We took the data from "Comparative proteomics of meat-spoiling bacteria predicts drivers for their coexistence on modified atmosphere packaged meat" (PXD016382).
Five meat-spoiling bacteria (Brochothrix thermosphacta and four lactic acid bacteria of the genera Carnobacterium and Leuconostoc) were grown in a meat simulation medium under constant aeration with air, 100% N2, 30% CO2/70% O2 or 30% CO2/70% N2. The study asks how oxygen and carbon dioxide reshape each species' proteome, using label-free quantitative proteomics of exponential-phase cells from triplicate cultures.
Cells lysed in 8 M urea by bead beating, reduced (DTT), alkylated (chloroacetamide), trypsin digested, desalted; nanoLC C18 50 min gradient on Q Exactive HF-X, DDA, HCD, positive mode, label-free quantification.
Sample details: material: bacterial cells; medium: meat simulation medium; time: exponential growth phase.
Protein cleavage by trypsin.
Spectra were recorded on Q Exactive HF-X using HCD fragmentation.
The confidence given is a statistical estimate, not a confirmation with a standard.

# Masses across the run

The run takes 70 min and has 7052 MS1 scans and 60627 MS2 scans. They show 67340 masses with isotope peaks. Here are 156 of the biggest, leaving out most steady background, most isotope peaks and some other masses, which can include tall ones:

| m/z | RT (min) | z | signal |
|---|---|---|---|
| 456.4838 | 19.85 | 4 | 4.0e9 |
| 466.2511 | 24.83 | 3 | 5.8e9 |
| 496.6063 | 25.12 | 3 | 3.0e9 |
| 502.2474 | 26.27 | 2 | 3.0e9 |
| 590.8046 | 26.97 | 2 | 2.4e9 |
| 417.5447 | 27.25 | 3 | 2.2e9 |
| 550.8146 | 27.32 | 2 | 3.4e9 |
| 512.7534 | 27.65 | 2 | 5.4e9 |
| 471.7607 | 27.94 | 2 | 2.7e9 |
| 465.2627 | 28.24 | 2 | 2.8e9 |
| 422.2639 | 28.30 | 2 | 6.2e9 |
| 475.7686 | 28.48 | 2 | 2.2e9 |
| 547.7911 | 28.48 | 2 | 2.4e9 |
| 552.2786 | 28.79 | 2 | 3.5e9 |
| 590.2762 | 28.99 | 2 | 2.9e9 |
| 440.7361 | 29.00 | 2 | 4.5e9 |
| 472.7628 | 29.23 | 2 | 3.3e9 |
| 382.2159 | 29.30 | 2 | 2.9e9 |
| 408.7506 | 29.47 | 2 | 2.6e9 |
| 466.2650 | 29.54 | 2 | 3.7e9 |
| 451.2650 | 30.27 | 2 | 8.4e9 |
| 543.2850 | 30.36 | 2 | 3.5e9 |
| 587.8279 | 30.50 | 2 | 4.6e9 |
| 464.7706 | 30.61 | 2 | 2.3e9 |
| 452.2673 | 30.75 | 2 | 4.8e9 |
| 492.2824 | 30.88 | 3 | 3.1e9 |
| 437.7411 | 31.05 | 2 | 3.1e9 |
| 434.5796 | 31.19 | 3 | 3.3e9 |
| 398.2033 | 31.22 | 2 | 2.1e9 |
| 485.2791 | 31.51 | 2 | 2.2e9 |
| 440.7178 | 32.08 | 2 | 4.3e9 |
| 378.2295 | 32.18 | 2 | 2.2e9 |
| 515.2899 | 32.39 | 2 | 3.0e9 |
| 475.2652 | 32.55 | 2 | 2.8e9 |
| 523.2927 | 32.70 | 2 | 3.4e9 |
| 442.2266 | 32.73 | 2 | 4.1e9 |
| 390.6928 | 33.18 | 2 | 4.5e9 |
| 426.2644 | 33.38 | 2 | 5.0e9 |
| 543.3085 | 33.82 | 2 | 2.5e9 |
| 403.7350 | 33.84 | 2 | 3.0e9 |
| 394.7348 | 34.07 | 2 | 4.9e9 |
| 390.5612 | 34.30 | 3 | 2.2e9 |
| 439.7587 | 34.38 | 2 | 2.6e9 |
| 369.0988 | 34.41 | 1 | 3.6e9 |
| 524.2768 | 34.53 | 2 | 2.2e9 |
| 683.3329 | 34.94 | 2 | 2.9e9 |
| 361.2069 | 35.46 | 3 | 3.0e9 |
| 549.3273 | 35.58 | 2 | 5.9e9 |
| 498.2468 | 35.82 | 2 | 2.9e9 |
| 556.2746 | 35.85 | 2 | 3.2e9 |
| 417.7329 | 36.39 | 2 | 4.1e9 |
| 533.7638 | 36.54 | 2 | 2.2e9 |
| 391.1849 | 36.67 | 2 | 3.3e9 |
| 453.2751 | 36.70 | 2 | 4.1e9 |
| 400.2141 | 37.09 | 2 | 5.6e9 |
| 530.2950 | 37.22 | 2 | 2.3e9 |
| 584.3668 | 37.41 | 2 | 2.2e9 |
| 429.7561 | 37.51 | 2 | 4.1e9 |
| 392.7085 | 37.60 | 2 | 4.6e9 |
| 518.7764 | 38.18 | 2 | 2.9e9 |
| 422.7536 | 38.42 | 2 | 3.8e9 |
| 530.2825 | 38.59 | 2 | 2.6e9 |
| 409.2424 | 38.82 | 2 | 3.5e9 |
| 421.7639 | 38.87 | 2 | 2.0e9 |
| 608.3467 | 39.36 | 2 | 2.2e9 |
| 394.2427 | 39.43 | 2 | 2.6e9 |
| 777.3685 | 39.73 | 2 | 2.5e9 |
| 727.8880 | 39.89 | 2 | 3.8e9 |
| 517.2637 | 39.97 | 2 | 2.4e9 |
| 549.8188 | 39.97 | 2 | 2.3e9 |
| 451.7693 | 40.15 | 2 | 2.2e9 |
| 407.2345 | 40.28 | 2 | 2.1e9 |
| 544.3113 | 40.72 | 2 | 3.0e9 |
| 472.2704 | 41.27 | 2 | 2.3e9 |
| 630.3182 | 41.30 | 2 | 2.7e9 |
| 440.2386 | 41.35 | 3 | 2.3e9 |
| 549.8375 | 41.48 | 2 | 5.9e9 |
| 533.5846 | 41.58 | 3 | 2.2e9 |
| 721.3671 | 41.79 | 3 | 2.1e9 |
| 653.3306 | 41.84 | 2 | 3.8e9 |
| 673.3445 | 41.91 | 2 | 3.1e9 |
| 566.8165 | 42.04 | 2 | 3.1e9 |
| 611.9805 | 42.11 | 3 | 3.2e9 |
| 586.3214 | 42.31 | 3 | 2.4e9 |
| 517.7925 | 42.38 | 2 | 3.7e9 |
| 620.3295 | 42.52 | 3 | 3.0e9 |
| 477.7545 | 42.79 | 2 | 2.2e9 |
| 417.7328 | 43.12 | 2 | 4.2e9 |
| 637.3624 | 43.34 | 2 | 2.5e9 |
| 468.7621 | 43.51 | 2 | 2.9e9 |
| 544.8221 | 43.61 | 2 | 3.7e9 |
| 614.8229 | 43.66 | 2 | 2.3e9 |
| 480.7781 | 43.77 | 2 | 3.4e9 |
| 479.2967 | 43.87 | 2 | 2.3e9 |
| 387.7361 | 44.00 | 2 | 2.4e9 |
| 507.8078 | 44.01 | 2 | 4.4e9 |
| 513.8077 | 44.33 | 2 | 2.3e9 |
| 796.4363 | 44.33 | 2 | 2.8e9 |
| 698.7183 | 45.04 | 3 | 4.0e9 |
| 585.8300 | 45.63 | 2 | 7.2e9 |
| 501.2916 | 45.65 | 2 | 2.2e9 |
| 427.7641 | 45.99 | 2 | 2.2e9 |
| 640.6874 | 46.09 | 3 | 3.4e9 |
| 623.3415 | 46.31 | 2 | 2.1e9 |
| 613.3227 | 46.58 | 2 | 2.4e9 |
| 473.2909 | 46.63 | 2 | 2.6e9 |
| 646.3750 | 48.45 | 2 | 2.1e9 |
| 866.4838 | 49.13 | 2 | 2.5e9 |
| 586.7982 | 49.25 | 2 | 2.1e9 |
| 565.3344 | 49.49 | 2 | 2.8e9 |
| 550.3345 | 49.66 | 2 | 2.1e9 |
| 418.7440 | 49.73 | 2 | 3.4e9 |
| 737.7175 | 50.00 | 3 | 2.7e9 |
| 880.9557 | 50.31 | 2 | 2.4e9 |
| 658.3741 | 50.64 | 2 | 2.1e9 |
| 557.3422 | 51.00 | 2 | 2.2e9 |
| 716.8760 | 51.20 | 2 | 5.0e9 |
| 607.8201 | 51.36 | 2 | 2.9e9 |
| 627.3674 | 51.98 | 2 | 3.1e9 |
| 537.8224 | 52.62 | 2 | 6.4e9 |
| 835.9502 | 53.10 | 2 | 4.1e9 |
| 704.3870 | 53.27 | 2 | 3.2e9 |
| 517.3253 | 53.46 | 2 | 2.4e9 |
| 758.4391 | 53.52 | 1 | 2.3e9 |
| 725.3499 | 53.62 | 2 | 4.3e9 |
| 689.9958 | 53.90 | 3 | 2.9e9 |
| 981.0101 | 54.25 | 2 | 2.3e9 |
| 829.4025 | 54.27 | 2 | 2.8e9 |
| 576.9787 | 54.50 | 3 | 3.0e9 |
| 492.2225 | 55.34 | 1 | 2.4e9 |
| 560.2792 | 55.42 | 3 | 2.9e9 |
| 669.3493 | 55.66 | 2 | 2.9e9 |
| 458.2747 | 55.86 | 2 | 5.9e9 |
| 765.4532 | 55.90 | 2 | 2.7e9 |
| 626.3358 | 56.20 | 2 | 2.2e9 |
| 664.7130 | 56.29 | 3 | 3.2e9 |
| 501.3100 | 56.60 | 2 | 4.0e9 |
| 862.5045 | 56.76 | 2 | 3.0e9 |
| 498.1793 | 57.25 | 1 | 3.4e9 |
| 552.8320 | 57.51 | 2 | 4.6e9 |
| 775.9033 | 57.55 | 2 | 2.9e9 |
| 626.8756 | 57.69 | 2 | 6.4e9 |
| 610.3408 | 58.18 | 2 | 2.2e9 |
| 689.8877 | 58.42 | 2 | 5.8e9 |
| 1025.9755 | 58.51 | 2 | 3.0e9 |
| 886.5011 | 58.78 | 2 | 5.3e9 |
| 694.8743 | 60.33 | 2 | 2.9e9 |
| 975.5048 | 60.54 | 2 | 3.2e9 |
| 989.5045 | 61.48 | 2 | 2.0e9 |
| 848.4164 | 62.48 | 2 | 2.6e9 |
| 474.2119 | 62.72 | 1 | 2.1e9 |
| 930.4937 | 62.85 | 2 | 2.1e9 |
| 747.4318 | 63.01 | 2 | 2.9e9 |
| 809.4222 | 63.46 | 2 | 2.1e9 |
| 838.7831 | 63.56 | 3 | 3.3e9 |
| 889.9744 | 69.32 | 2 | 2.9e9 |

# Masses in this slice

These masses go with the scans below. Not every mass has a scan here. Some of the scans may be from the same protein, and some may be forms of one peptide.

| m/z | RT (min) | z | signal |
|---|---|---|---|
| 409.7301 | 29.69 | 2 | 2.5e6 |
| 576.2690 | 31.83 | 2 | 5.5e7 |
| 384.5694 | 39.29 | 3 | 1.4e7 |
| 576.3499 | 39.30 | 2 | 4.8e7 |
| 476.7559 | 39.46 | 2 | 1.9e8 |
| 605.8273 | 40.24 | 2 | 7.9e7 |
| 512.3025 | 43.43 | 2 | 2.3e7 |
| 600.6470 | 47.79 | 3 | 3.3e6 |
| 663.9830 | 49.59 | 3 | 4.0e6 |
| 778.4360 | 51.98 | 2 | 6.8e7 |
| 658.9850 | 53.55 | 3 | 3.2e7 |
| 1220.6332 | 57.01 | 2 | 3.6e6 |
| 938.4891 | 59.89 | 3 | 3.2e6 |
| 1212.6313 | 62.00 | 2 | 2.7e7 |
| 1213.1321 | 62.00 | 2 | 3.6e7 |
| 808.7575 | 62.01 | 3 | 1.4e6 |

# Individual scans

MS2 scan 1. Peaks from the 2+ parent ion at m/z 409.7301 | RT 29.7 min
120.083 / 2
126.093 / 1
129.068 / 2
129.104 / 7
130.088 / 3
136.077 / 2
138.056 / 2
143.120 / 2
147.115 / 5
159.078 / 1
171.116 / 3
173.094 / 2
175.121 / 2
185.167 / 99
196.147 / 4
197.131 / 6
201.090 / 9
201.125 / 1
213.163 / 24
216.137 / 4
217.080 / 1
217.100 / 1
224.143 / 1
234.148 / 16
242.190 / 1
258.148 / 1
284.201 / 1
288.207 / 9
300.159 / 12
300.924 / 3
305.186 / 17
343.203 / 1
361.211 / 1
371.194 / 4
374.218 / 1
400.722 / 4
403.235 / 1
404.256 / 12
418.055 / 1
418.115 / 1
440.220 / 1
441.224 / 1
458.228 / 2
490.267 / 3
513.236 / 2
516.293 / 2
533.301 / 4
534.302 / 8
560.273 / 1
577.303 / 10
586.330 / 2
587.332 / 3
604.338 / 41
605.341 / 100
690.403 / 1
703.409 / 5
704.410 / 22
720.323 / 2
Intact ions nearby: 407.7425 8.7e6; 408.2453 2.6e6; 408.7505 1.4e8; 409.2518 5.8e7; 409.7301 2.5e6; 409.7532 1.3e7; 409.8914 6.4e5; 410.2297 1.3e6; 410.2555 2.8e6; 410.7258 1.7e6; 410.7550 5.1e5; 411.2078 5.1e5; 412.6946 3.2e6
Marked peaks: 175.121: y_1, 288.207: y_2, 403.235: y_3, 490.267: y_4, 577.303: y_5, 560.273: y_5-NH3, 224.143: b_2-H2O, 513.236: b_5-H2O, 400.722: precursor-H2O²⁺
Putative peptide: QISSDLR
Match probability: 90%
Apparently also in the isolation window: LVAEVASK (2+), giving 147.115: y_1, 213.163: b_2, 234.148: y_2, 284.201: b_3, 305.186: y_3, 404.256: y_4, 533.301: y_5, 604.338: y_6, 703.409: y_7

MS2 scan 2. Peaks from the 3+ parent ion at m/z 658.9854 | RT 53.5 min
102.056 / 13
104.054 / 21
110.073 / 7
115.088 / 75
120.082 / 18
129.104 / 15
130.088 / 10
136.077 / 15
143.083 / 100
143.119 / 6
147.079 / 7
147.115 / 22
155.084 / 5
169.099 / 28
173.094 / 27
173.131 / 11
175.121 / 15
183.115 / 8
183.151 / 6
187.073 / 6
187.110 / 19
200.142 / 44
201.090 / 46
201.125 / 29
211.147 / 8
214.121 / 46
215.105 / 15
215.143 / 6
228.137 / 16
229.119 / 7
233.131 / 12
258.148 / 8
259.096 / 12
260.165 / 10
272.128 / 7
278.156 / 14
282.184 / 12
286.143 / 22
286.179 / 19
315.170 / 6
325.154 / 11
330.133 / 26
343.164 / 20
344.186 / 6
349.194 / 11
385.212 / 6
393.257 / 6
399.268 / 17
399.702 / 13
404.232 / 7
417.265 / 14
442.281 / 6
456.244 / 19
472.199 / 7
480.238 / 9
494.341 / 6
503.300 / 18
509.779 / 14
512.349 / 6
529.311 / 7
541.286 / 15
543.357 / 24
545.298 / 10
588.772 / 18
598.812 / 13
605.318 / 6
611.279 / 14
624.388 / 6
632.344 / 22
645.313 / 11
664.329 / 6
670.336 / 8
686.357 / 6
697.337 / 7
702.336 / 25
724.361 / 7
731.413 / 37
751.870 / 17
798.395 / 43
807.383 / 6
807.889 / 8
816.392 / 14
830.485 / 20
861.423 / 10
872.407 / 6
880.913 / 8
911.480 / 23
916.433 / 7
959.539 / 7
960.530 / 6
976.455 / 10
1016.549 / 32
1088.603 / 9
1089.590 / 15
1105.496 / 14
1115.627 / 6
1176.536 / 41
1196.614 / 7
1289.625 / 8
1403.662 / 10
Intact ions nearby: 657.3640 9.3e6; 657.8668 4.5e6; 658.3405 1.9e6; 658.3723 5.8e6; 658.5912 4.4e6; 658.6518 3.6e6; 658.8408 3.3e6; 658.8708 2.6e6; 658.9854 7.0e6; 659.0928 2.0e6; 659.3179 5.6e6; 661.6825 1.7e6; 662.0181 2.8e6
Marked peaks: 147.115: y_1, 278.156: y_2, 349.194: y_3, 480.238: y_4, 611.279: y_5, 724.361: y_6, 861.423: y_7, 976.455: y_8, 1105.496: y_9, 1176.536: y_10, 588.772: y_10²⁺, 1289.625: y_11, 645.313: y_11²⁺, 1403.662: y_12, 702.336: y_12²⁺, 751.870: y_13²⁺, 816.392: y_14²⁺, 880.913: y_15²⁺, 916.433: y_16²⁺, 143.083: b_2, 214.121: b_3, 343.164: b_4, 129.104: y_1-H2O, 130.088: y_1-NH3, 807.383: y_14-H2O²⁺, 872.407: y_15-NH3²⁺, 325.154: b_4-H2O, 115.088: a_2, 315.170: a_4, 272.128: internal AAE, 330.133: internal AEE, 102.056: immonium E, 104.054: immonium M, 110.073: immonium H, 807.889: y_14-H2O²⁺ iso1
Putative peptide: AAAEEVNIAEDHIMMAMK with an M+1 precursor
Match probability: 99%

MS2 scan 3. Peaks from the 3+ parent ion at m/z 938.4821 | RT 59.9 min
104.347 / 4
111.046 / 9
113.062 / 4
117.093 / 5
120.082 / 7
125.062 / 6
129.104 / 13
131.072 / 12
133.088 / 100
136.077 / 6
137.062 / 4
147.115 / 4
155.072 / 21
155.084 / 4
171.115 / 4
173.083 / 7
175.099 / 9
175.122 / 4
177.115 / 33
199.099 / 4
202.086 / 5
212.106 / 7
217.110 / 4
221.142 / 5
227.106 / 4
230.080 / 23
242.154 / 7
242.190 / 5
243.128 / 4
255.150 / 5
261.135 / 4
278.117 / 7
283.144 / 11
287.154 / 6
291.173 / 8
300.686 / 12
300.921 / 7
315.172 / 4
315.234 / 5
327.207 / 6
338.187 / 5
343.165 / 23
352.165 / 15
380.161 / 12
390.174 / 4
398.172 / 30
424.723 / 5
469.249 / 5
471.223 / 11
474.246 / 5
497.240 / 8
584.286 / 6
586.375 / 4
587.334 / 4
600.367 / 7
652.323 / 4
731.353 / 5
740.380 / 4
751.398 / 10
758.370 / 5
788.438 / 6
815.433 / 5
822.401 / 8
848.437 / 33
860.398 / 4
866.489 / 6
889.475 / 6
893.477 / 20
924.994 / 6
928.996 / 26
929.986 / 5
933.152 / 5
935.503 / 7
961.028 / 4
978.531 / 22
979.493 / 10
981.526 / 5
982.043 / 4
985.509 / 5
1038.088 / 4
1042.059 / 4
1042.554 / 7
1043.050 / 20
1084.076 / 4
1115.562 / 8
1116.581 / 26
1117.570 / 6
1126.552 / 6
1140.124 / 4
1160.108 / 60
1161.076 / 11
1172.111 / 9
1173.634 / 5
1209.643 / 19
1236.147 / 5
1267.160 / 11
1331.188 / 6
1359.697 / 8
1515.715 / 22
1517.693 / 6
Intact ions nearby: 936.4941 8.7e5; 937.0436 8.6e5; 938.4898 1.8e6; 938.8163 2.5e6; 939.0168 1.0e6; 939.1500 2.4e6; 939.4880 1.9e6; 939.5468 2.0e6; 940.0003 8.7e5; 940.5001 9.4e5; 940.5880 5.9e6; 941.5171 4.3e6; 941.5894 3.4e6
Marked peaks: 175.122: y_1, 338.187: y_2, 848.437: y_7, 424.723: y_7²⁺, 1126.552: y_9, 1515.715: y_12, 822.401: y_13²⁺, 985.509: y_16²⁺, 1042.059: y_17²⁺, 1115.562: y_18²⁺, 1172.111: y_19²⁺, 1236.147: y_20²⁺, 230.080: b_2, 343.165: b_3, 471.223: b_4, 731.353: b_6, 202.086: a_2, 315.172: a_3, 120.082: immonium F, 136.077: immonium Y, 1042.554: y_17²⁺ iso1
Putative peptide: NDLQIM(ox)INVLKPEYFMPVQGEYR
Match probability: 99%

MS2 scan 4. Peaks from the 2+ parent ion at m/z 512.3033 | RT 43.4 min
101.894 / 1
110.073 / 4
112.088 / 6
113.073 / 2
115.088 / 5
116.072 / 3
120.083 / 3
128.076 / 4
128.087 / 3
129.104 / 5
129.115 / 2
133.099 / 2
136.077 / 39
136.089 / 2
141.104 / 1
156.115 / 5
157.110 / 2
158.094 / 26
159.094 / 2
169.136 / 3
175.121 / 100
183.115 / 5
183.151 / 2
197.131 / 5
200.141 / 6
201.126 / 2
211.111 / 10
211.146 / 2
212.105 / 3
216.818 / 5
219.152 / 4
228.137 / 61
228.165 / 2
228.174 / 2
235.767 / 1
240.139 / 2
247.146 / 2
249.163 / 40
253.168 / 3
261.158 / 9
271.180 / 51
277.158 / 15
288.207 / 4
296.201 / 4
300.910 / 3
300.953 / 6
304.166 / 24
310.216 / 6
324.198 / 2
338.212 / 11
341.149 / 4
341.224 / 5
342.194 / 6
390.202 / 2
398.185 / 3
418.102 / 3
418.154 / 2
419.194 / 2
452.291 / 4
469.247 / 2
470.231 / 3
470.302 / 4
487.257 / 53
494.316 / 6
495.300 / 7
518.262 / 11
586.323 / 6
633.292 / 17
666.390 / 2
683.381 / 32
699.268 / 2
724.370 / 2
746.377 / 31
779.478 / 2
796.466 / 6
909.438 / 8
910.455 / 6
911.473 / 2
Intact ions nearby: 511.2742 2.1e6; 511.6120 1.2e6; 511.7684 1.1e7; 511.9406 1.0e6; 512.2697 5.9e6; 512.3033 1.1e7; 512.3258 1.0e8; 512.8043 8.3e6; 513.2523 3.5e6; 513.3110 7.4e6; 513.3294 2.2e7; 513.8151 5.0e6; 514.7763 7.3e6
Marked peaks: 261.158: y_2, 390.202: y_3, 487.257: y_4, 586.323: y_5, 683.381: y_6, 342.194: y_6²⁺, 796.466: y_7, 228.137: b_2, 341.224: b_3, 129.104: y_1-H2O, 469.247: y_4-H2O, 470.231: y_4-NH3, 211.111: b_2-NH3, 324.198: b_3-NH3, 200.141: a_2, 310.216: internal LPV, 341.149: internal PEN
Putative peptide: LNLPVPENK
Match probability: 99%

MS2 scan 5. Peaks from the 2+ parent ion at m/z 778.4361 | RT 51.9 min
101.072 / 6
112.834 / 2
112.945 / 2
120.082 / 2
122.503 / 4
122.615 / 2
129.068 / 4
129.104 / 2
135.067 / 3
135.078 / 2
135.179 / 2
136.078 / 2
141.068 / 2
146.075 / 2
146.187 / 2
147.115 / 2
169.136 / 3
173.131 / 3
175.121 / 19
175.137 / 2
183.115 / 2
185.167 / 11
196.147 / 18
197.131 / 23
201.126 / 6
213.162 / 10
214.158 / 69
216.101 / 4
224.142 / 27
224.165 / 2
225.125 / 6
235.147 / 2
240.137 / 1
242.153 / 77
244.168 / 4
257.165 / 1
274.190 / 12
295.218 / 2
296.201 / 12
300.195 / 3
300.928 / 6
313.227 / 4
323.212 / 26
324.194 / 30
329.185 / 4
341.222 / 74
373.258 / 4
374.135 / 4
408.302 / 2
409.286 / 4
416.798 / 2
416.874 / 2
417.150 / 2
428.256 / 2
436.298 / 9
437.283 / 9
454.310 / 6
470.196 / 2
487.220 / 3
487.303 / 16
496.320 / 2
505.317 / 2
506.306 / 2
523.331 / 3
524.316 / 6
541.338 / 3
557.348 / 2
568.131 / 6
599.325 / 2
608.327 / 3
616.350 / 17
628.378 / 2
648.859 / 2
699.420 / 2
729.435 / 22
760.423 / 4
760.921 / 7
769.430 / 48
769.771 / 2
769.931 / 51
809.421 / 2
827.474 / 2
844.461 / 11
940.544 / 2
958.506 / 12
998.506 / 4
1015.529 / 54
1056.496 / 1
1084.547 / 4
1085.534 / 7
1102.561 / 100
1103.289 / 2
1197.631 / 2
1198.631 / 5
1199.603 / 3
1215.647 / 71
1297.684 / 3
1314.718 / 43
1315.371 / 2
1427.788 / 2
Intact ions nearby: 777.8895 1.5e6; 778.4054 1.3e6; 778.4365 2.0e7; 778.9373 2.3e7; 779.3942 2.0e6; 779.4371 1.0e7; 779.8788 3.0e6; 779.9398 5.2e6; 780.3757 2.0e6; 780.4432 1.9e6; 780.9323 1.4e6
Marked peaks: 175.121: y_1, 274.190: y_2, 373.258: y_3, 487.303: y_4, 616.350: y_5, 729.435: y_6, 844.461: y_7, 958.506: y_8, 1015.529: y_9, 1102.561: y_10, 1215.647: y_11, 608.327: y_11²⁺, 1314.718: y_12, 242.153: b_2, 341.222: b_3, 454.310: b_4, 541.338: b_5, 257.165: y_2-NH3, 599.325: y_5-NH3, 998.506: y_9-NH3, 1084.547: y_10-H2O, 1085.534: y_10-NH3, 1197.631: y_11-H2O, 1198.631: y_11-NH3, 1297.684: y_12-NH3, 648.859: y_12-H2O²⁺, 224.142: b_2-H2O, 225.125: b_2-NH3, 323.212: b_3-H2O, 324.194: b_3-NH3, 436.298: b_4-H2O, 437.283: b_4-NH3, 523.331: b_5-H2O, 524.316: b_5-NH3, 809.421: b_8-H2O, 101.072: a_1, 214.158: a_2, 313.227: a_3, 769.430: precursor-H2O²⁺, 173.131: internal LS-CO, 183.115: internal LS-H2O, 185.167: internal LV-CO, 201.126: internal LS, 213.162: internal LV, 300.195: internal VLS, 374.135: internal SGND, 769.931: precursor-H2O²⁺ iso1
Putative peptide: QLVLSGNDIENVVR
Match probability: 99%

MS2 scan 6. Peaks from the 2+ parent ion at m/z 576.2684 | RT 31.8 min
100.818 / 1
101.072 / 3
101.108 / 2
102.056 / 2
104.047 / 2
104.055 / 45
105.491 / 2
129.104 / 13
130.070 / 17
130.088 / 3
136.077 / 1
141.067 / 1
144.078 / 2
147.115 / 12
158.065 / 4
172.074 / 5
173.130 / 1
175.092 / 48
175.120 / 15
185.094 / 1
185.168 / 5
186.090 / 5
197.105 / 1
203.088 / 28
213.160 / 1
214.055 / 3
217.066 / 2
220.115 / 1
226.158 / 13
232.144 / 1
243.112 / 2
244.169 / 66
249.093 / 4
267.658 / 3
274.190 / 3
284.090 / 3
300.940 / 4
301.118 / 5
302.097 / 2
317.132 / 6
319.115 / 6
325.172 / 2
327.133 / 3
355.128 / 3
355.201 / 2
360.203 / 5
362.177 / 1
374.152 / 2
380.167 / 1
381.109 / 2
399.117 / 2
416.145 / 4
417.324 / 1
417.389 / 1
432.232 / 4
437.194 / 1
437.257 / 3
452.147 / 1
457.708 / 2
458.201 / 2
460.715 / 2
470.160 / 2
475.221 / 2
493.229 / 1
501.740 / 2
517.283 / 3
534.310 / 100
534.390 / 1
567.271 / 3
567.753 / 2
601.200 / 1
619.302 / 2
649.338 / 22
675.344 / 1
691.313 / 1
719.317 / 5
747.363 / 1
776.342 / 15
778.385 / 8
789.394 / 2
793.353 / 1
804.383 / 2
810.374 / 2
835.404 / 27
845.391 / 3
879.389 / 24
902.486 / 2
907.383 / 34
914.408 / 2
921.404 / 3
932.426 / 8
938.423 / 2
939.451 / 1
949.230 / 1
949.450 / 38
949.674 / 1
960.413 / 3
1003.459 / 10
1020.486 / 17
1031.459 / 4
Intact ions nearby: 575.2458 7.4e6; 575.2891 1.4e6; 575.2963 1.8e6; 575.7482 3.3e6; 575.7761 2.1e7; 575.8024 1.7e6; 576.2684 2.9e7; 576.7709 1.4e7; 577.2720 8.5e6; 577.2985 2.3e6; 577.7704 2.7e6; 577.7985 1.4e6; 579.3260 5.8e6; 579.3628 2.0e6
Marked peaks: 175.120: y_1, 274.190: y_2, 437.257: y_3, 534.310: y_4, 649.338: y_5, 325.172: y_5²⁺, 778.385: y_6, 835.404: y_7, 949.450: y_8, 1020.486: y_9, 203.088: b_2, 317.132: b_3, 374.152: b_4, 517.283: y_4-NH3, 932.426: y_8-NH3, 1003.459: y_9-NH3, 501.740: y_9-H2O²⁺, 601.200: b_6-NH3, 175.092: a_2, 567.753: precursor-NH3²⁺, 144.078: internal NG-CO, 172.074: internal NG, 186.090: internal AN, 243.112: internal ANG, 301.118: internal NGE, 416.145: internal NGED, 475.221: internal DPYV, 102.056: immonium E, 104.055: immonium M, 136.077: immonium Y
Putative peptide: MANGEDPYVR
Match probability: 99%
Apparently also in the isolation window: GRDNFEGMPK (2+), giving 147.115: y_1, 244.169: y_2, 432.232: y_4, 719.317: b_6, 776.342: b_7, 907.383: b_8

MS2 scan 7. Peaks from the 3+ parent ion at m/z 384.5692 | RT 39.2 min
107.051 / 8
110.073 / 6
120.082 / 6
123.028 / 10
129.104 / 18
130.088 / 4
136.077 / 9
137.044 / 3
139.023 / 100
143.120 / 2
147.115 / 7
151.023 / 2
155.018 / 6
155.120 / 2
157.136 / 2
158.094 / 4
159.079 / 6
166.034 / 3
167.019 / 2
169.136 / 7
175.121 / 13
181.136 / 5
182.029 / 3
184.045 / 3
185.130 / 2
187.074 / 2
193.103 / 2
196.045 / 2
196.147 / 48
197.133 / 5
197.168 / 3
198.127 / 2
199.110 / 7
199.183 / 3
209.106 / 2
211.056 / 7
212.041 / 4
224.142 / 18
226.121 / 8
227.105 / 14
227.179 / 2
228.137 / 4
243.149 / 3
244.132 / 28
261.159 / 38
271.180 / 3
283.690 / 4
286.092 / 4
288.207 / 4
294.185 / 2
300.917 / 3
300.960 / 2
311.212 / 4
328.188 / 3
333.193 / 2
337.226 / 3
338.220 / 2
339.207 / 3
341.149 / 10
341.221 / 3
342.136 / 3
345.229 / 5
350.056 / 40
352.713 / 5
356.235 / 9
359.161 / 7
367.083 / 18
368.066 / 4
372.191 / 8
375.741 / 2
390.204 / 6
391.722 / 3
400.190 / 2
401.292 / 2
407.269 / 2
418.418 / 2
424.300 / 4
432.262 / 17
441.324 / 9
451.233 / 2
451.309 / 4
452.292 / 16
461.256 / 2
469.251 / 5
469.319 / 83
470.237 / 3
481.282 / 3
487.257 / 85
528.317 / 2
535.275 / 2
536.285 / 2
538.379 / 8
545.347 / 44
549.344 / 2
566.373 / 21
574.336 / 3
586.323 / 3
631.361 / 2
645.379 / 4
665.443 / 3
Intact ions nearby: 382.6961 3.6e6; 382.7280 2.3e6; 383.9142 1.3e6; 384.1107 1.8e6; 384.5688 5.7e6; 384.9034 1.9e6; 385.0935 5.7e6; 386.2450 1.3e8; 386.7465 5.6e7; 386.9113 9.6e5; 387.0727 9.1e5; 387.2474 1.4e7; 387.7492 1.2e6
Compared with scan 4, this peptide measures about 128.09 Da heavier. Shared peaks include that scan's y_2, y_3, y_4 and y_5. Shifted by that mass: scan 4's b_2 to 356.235 (b_3 here), b_3 to 469.319 (b_4 here).
Marked peaks: 147.115: y_1, 261.159: y_2, 390.204: y_3, 487.257: y_4, 244.132: y_4²⁺, 586.323: y_5, 356.235: b_3, 469.319: b_4, 566.373: b_5, 283.690: b_5²⁺, 665.443: b_6, 129.104: y_1-H2O, 130.088: y_1-NH3, 243.149: y_2-H2O, 372.191: y_3-H2O, 469.251: y_4-H2O, 333.193: y_6-H2O²⁺, 338.220: b_3-H2O, 339.207: b_3-NH3, 451.309: b_4-H2O, 452.292: b_4-NH3, 549.344: b_5-NH3, 441.324: a_4, 538.379: a_5, 294.185: internal PVP, 341.149: internal PEN, 341.221: internal LNL, 407.269: internal LPVP
Putative peptide: KLNLPVPENK
Match probability: 99%

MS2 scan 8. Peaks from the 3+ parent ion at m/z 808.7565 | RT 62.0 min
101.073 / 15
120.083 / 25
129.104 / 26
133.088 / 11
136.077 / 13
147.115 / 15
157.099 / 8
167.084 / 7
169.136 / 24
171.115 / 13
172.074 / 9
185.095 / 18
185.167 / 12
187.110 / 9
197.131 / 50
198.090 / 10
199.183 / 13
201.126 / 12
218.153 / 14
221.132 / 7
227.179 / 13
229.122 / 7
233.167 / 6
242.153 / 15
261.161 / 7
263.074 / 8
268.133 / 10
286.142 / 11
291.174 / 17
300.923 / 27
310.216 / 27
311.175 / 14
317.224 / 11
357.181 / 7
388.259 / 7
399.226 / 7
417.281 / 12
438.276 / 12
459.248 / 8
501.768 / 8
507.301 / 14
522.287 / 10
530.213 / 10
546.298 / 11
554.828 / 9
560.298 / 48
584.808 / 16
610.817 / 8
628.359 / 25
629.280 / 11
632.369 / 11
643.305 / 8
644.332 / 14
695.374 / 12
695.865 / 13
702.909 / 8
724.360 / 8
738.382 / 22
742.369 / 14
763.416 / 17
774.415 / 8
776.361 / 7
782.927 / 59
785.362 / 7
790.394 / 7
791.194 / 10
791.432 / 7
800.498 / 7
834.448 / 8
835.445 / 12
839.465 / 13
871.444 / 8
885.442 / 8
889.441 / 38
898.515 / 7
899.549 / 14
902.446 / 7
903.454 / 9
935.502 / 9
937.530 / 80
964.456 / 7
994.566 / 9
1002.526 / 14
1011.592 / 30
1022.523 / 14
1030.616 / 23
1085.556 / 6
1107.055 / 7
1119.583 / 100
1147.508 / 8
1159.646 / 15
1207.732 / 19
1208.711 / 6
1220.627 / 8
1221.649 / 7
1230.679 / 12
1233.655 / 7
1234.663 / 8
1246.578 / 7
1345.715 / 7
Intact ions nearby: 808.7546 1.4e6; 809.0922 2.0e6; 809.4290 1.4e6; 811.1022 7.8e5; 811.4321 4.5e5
Marked peaks: 147.115: y_1, 218.153: y_2, 317.224: y_3, 632.369: y_6, 763.416: y_7, 834.448: y_8, 935.502: y_9, 1022.523: y_10, 1119.583: y_11, 560.298: y_11²⁺, 1220.627: y_12, 610.817: y_12²⁺, 171.115: b_2, 530.213: b_5, 643.305: b_6, 742.369: b_7, 889.441: b_8, 1002.526: b_9, 129.104: y_1-H2O, 201.126: y_2-NH3, 459.248: y_9-H2O²⁺, 724.360: b_7-H2O, 871.444: b_8-H2O, 1085.556: b_10-H2O, 268.133: internal TPS-H2O, 286.142: internal TPS, 357.181: internal PSTA, 120.083: immonium F
Putative peptide: IGEDDLVFITTTPSTAMESVVAK
Match probability: 99%

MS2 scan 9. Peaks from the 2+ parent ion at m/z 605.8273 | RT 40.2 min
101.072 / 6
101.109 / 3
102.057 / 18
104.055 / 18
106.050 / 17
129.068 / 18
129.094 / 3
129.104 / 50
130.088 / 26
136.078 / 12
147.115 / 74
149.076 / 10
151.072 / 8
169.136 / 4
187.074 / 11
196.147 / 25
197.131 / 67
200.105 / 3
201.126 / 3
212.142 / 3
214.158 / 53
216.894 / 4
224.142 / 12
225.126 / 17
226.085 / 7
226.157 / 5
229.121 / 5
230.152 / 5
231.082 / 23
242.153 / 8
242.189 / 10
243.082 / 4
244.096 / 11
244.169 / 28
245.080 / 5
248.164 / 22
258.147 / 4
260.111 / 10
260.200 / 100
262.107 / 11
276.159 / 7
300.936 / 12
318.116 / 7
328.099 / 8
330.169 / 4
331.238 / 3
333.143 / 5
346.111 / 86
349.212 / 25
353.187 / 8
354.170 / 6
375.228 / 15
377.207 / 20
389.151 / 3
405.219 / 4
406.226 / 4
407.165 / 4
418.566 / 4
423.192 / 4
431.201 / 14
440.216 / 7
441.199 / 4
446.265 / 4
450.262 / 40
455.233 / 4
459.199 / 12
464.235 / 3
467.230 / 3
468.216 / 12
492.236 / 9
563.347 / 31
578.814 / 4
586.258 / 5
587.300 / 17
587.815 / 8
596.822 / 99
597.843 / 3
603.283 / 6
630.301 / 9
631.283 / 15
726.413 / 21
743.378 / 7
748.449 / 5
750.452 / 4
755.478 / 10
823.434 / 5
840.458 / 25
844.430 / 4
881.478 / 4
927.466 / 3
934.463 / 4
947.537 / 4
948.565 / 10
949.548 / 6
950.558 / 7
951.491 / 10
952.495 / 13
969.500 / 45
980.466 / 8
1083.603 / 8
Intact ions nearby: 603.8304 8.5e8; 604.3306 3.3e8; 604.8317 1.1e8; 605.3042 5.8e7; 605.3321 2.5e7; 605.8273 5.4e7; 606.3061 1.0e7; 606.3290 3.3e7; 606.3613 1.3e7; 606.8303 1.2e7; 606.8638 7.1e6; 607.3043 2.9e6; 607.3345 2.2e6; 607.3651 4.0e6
Marked peaks: 147.115: y_1, 248.164: y_2, 349.212: y_3, 450.262: y_4, 563.347: y_5, 726.413: y_6, 840.458: y_7, 969.500: y_8, 242.153: b_2, 129.104: y_1-H2O, 130.088: y_1-NH3, 230.152: y_2-H2O, 823.434: y_7-NH3, 951.491: y_8-H2O, 224.142: b_2-H2O, 225.126: b_2-NH3, 353.187: b_3-H2O, 354.170: b_3-NH3, 467.230: b_4-H2O, 468.216: b_4-NH3, 630.301: b_5-H2O, 631.283: b_5-NH3, 743.378: b_6-H2O, 844.430: b_7-H2O, 101.072: a_1, 214.158: a_2, 596.822: precursor-H2O²⁺, 226.085: internal EN-H2O, 244.096: internal EN, 389.151: internal ENY-H2O, 407.165: internal ENY, 101.109: immonium K, 102.057: immonium E, 136.078: immonium Y
Putative peptide: QIENYLTTTK
Match probability: 99%

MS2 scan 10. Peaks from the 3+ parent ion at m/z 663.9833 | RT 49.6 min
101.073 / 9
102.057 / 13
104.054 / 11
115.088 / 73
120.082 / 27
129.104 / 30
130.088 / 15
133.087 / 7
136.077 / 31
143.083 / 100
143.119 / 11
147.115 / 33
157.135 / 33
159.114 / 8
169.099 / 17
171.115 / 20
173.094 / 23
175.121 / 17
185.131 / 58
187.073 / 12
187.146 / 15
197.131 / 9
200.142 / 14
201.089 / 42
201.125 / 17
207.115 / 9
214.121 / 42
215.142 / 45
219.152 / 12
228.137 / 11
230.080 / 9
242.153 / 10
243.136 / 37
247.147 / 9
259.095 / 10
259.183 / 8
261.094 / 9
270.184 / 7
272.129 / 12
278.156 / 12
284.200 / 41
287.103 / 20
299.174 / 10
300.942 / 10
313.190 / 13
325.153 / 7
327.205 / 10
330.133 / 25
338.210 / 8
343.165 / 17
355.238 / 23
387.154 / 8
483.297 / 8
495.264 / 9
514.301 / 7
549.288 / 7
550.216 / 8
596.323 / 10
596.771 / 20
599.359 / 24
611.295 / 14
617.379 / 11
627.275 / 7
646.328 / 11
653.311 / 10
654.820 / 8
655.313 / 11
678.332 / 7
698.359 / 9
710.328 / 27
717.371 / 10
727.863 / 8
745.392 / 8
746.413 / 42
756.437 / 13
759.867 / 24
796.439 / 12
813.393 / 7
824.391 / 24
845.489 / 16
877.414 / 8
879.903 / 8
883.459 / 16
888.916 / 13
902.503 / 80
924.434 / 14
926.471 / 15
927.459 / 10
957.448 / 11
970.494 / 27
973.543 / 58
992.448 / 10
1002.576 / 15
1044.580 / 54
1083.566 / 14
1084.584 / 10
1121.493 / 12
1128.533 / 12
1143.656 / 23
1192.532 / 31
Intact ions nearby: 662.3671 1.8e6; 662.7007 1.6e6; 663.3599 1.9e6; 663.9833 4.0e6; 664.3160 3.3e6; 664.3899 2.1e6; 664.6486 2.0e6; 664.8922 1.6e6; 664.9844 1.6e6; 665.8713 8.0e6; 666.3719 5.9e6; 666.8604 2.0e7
Marked peaks: 147.115: y_1, 278.156: y_2, 627.275: y_5, 877.414: y_7, 992.448: y_8, 1121.493: y_9, 1192.532: y_10, 596.771: y_10²⁺, 653.311: y_11²⁺, 710.328: y_12²⁺, 759.867: y_13²⁺, 824.391: y_14²⁺, 888.916: y_15²⁺, 924.434: y_16²⁺, 143.083: b_2, 214.121: b_3, 343.165: b_4, 129.104: y_1-H2O, 130.088: y_1-NH3, 1128.533: y_10-CH4SO, 678.332: y_12-CH4SO²⁺, 879.903: y_15-H2O²⁺, 325.153: b_4-H2O, 115.088: a_2, 272.129: internal AAE, 299.174: internal NIA, 327.205: internal VNI, 330.133: internal AEE, 102.057: immonium E, 104.054: immonium M
Putative peptide: AAAEEVNIAEDHIMM(ox)AMK
Match probability: 50%
Could also be: AAAEEVNIAEDHIM(ox)MAMK - 50%
Apparently also in the isolation window: AIVAAGVEEVTIR (2+), giving 175.121: y_1, 185.131: b_2, 284.200: b_3, 355.238: b_4, 483.297: b_6, 746.413: y_6, 902.503: y_8, 973.543: y_9, 1044.580: y_10, 1143.656: y_11

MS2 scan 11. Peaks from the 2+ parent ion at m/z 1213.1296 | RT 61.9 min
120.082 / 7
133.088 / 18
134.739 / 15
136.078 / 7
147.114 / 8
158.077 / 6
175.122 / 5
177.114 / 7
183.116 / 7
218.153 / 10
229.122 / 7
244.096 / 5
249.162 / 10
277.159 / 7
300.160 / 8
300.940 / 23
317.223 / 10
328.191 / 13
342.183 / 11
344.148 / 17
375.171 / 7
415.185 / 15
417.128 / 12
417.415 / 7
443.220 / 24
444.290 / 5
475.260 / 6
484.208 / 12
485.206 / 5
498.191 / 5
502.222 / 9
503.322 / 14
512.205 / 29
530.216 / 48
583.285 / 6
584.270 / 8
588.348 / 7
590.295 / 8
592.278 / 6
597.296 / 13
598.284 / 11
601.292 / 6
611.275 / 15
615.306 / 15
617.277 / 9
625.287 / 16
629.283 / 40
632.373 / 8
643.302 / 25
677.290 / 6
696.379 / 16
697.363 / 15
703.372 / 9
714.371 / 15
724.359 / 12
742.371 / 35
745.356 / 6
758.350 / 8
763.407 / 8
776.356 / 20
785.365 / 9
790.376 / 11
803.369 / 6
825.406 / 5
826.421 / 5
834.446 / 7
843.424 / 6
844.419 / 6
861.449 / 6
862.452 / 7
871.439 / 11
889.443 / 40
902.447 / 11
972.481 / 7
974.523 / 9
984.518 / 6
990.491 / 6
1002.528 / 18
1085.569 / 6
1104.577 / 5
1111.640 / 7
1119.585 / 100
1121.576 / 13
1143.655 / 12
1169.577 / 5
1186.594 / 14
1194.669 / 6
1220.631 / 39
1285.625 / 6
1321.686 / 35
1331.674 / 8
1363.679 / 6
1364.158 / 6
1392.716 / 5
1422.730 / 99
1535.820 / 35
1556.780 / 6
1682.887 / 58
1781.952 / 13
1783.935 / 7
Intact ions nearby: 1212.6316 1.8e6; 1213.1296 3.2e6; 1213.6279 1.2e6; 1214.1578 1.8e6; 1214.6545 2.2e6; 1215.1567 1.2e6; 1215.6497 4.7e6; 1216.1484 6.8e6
Marked peaks: 147.114: y_1, 218.153: y_2, 317.223: y_3, 503.322: y_5, 632.373: y_6, 763.407: y_7, 834.446: y_8, 1119.585: y_11, 1220.631: y_12, 1321.686: y_13, 1422.730: y_14, 1535.820: y_15, 1682.887: y_16, 1781.952: y_17, 300.160: b_3, 415.185: b_4, 530.216: b_5, 643.302: b_6, 742.371: b_7, 889.443: b_8, 1002.528: b_9, 512.205: b_5-H2O, 625.287: b_6-H2O, 724.359: b_7-H2O, 871.439: b_8-H2O, 984.518: b_9-H2O, 1085.569: b_10-H2O, 502.222: a_5, 615.306: a_6, 714.371: a_7, 861.449: a_8, 229.122: internal DL, 328.191: internal DLV, 344.148: internal DDL, 417.128: internal GEDD, 443.220: internal DDLV, 475.260: internal DLVF, 120.082: immonium F, 862.452: a_8 iso1
Putative peptide: IGEDDLVFITTTPSTAMESVVAK with an M+1 precursor
Match probability: 99%

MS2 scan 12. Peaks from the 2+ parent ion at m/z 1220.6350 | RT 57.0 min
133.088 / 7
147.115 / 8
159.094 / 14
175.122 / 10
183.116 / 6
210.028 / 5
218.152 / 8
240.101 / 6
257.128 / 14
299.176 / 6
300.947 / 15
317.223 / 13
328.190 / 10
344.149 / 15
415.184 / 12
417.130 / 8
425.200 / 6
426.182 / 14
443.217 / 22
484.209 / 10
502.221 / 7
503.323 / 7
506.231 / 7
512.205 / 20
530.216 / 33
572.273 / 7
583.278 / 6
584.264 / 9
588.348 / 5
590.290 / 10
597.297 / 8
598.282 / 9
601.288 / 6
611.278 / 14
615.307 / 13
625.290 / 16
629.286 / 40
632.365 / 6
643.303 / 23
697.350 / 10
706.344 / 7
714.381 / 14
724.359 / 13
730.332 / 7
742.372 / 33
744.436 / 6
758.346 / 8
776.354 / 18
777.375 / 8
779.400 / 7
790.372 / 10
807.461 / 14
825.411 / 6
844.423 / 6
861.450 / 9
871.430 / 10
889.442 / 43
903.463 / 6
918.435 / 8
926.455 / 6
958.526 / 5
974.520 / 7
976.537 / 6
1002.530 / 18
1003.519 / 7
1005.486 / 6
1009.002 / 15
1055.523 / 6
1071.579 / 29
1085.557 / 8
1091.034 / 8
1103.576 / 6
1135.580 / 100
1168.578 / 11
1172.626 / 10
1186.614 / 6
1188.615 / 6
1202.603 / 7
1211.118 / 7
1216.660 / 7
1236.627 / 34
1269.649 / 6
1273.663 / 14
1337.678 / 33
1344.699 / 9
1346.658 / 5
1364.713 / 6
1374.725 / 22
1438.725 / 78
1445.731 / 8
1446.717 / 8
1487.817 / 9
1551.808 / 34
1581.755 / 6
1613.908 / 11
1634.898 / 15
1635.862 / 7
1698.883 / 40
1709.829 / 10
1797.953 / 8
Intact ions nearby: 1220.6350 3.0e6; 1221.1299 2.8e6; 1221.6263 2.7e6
Relative to scan 8, the neutral mass is about 16.01 Da heavier. Shared peaks include that scan's b_6, b_7, b_8, b_9, y_1, y_2, y_3 and y_6. Moved by the same mass: scan 8's y_11 to 1135.580, y_12 to 1236.627.
Marked peaks: 147.115: y_1, 218.152: y_2, 317.223: y_3, 503.323: y_5, 632.365: y_6, 779.400: y_7, 1135.580: y_11, 1236.627: y_12, 1337.678: y_13, 1438.725: y_14, 1551.808: y_15, 1698.883: y_16, 1797.953: y_17, 415.184: b_4, 530.216: b_5, 643.303: b_6, 742.372: b_7, 889.442: b_8, 1002.530: b_9, 1103.576: b_10, 1071.579: y_11-CH4SO, 1172.626: y_12-CH4SO, 1374.725: y_14-CH4SO, 1487.817: y_15-CH4SO, 512.205: b_5-H2O, 625.290: b_6-H2O, 724.359: b_7-H2O, 871.430: b_8-H2O, 1085.557: b_10-H2O, 1186.614: b_11-H2O, 502.221: a_5, 615.307: a_6, 714.381: a_7, 861.450: a_8, 328.190: internal DLV, 344.149: internal DDL, 417.130: internal GEDD, 443.217: internal DDLV
Putative peptide: IGEDDLVFITTTPSTAM(ox)ESVVAK
Match probability: 90%

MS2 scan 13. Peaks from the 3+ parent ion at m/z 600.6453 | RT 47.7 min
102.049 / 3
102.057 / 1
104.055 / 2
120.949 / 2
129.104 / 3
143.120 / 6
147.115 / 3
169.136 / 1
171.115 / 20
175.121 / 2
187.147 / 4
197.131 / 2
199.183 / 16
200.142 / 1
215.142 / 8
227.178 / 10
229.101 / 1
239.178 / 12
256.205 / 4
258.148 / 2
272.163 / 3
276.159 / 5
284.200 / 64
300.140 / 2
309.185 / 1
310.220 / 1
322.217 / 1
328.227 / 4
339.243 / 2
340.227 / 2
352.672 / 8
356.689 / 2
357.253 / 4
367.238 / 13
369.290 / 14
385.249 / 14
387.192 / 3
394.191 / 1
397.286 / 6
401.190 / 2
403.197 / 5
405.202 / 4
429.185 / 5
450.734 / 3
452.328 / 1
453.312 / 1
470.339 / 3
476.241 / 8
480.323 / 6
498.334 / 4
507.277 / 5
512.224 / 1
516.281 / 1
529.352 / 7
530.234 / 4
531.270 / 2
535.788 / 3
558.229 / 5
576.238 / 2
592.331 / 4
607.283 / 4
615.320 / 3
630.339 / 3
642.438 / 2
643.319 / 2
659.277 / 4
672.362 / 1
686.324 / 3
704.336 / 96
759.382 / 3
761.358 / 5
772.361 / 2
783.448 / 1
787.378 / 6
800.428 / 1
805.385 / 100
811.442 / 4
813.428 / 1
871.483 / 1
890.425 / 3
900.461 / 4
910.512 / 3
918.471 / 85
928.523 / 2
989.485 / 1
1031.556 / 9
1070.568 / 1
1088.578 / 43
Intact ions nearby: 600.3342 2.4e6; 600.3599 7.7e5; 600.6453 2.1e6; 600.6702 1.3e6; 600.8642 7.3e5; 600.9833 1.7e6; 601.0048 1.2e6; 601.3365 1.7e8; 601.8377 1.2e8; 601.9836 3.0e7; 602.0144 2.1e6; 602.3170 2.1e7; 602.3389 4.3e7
Marked peaks: 175.121: y_1, 531.270: y_4, 630.339: y_5, 759.382: y_6, 890.425: y_7, 615.320: b_5, 356.689: b_6²⁺, 811.442: b_7, 910.512: b_8, 783.448: a_7, 102.057: immonium E, 104.055: immonium M
Putative peptide: RPMVMPVVMEVNQNR
Match probability: 90%
Apparently also in the isolation window: IGIITPMAEEK (2+), giving 147.115: y_1, 171.115: b_2, 276.159: y_2, 284.200: b_3, 397.286: b_4, 405.202: y_3, 476.241: y_4, 498.334: b_5, 607.283: y_5, 704.336: y_6, 805.385: y_7, 918.471: y_8, 1031.556: y_9, 1088.578: y_10

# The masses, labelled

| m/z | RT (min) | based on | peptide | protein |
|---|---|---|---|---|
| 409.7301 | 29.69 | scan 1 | QISSDLR | Ribonuclease J (A0AB35FZ34) |
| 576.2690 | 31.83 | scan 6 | MANGEDPYVR | Ribonuclease J (A0AB35FZ34) |
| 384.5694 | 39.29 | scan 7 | KLNLPVPENK | Ribonuclease J (A0AB35FZ34) |
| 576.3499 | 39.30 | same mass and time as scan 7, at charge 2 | KLNLPVPENK | Ribonuclease J (A0AB35FZ34) |
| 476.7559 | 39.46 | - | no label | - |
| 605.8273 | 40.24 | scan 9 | QIENYLTTTK | Ribonuclease J (A0AB35FZ34) |
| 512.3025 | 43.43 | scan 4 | LNLPVPENK | Ribonuclease J (A0AB35FZ34) |
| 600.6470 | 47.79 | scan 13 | RPMVMPVVMEVNQNR | Ribonuclease J (A0AB35FZ34) |
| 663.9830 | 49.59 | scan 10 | AAAEEVNIAEDHIMM(ox)AMK (site uncertain) | Ribonuclease J (A0AB35FZ34) |
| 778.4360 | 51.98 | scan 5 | QLVLSGNDIENVVR | Ribonuclease J (A0AB35FZ34) |
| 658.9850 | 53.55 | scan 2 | AAAEEVNIAEDHIMMAMK with an M+1 precursor | Ribonuclease J (A0AB35FZ34) |
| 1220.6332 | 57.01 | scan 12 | IGEDDLVFITTTPSTAM(ox)ESVVAK | Ribonuclease J (A0AB35FZ34) |
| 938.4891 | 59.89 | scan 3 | NDLQIM(ox)INVLKPEYFMPVQGEYR | Ribonuclease J (A0AB35FZ34) |
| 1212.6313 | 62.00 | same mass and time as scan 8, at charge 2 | IGEDDLVFITTTPSTAMESVVAK | Ribonuclease J (A0AB35FZ34) |
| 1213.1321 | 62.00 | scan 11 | IGEDDLVFITTTPSTAMESVVAK with an M+1 precursor | Ribonuclease J (A0AB35FZ34) |
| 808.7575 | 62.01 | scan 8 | IGEDDLVFITTTPSTAMESVVAK | Ribonuclease J (A0AB35FZ34) |

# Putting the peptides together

- Scans 1, 2, 3, 4, 5, 6, 7, 8, 9, 10, 11, 12 and 13: 10 peptides of Ribonuclease J (KII88_04540, A0AB35FZ34). These scans cover residues 249-262, 269-278, 312-344, 358-364, 372-394, 401-418, 511-520 and 546-560 of its 600 residues.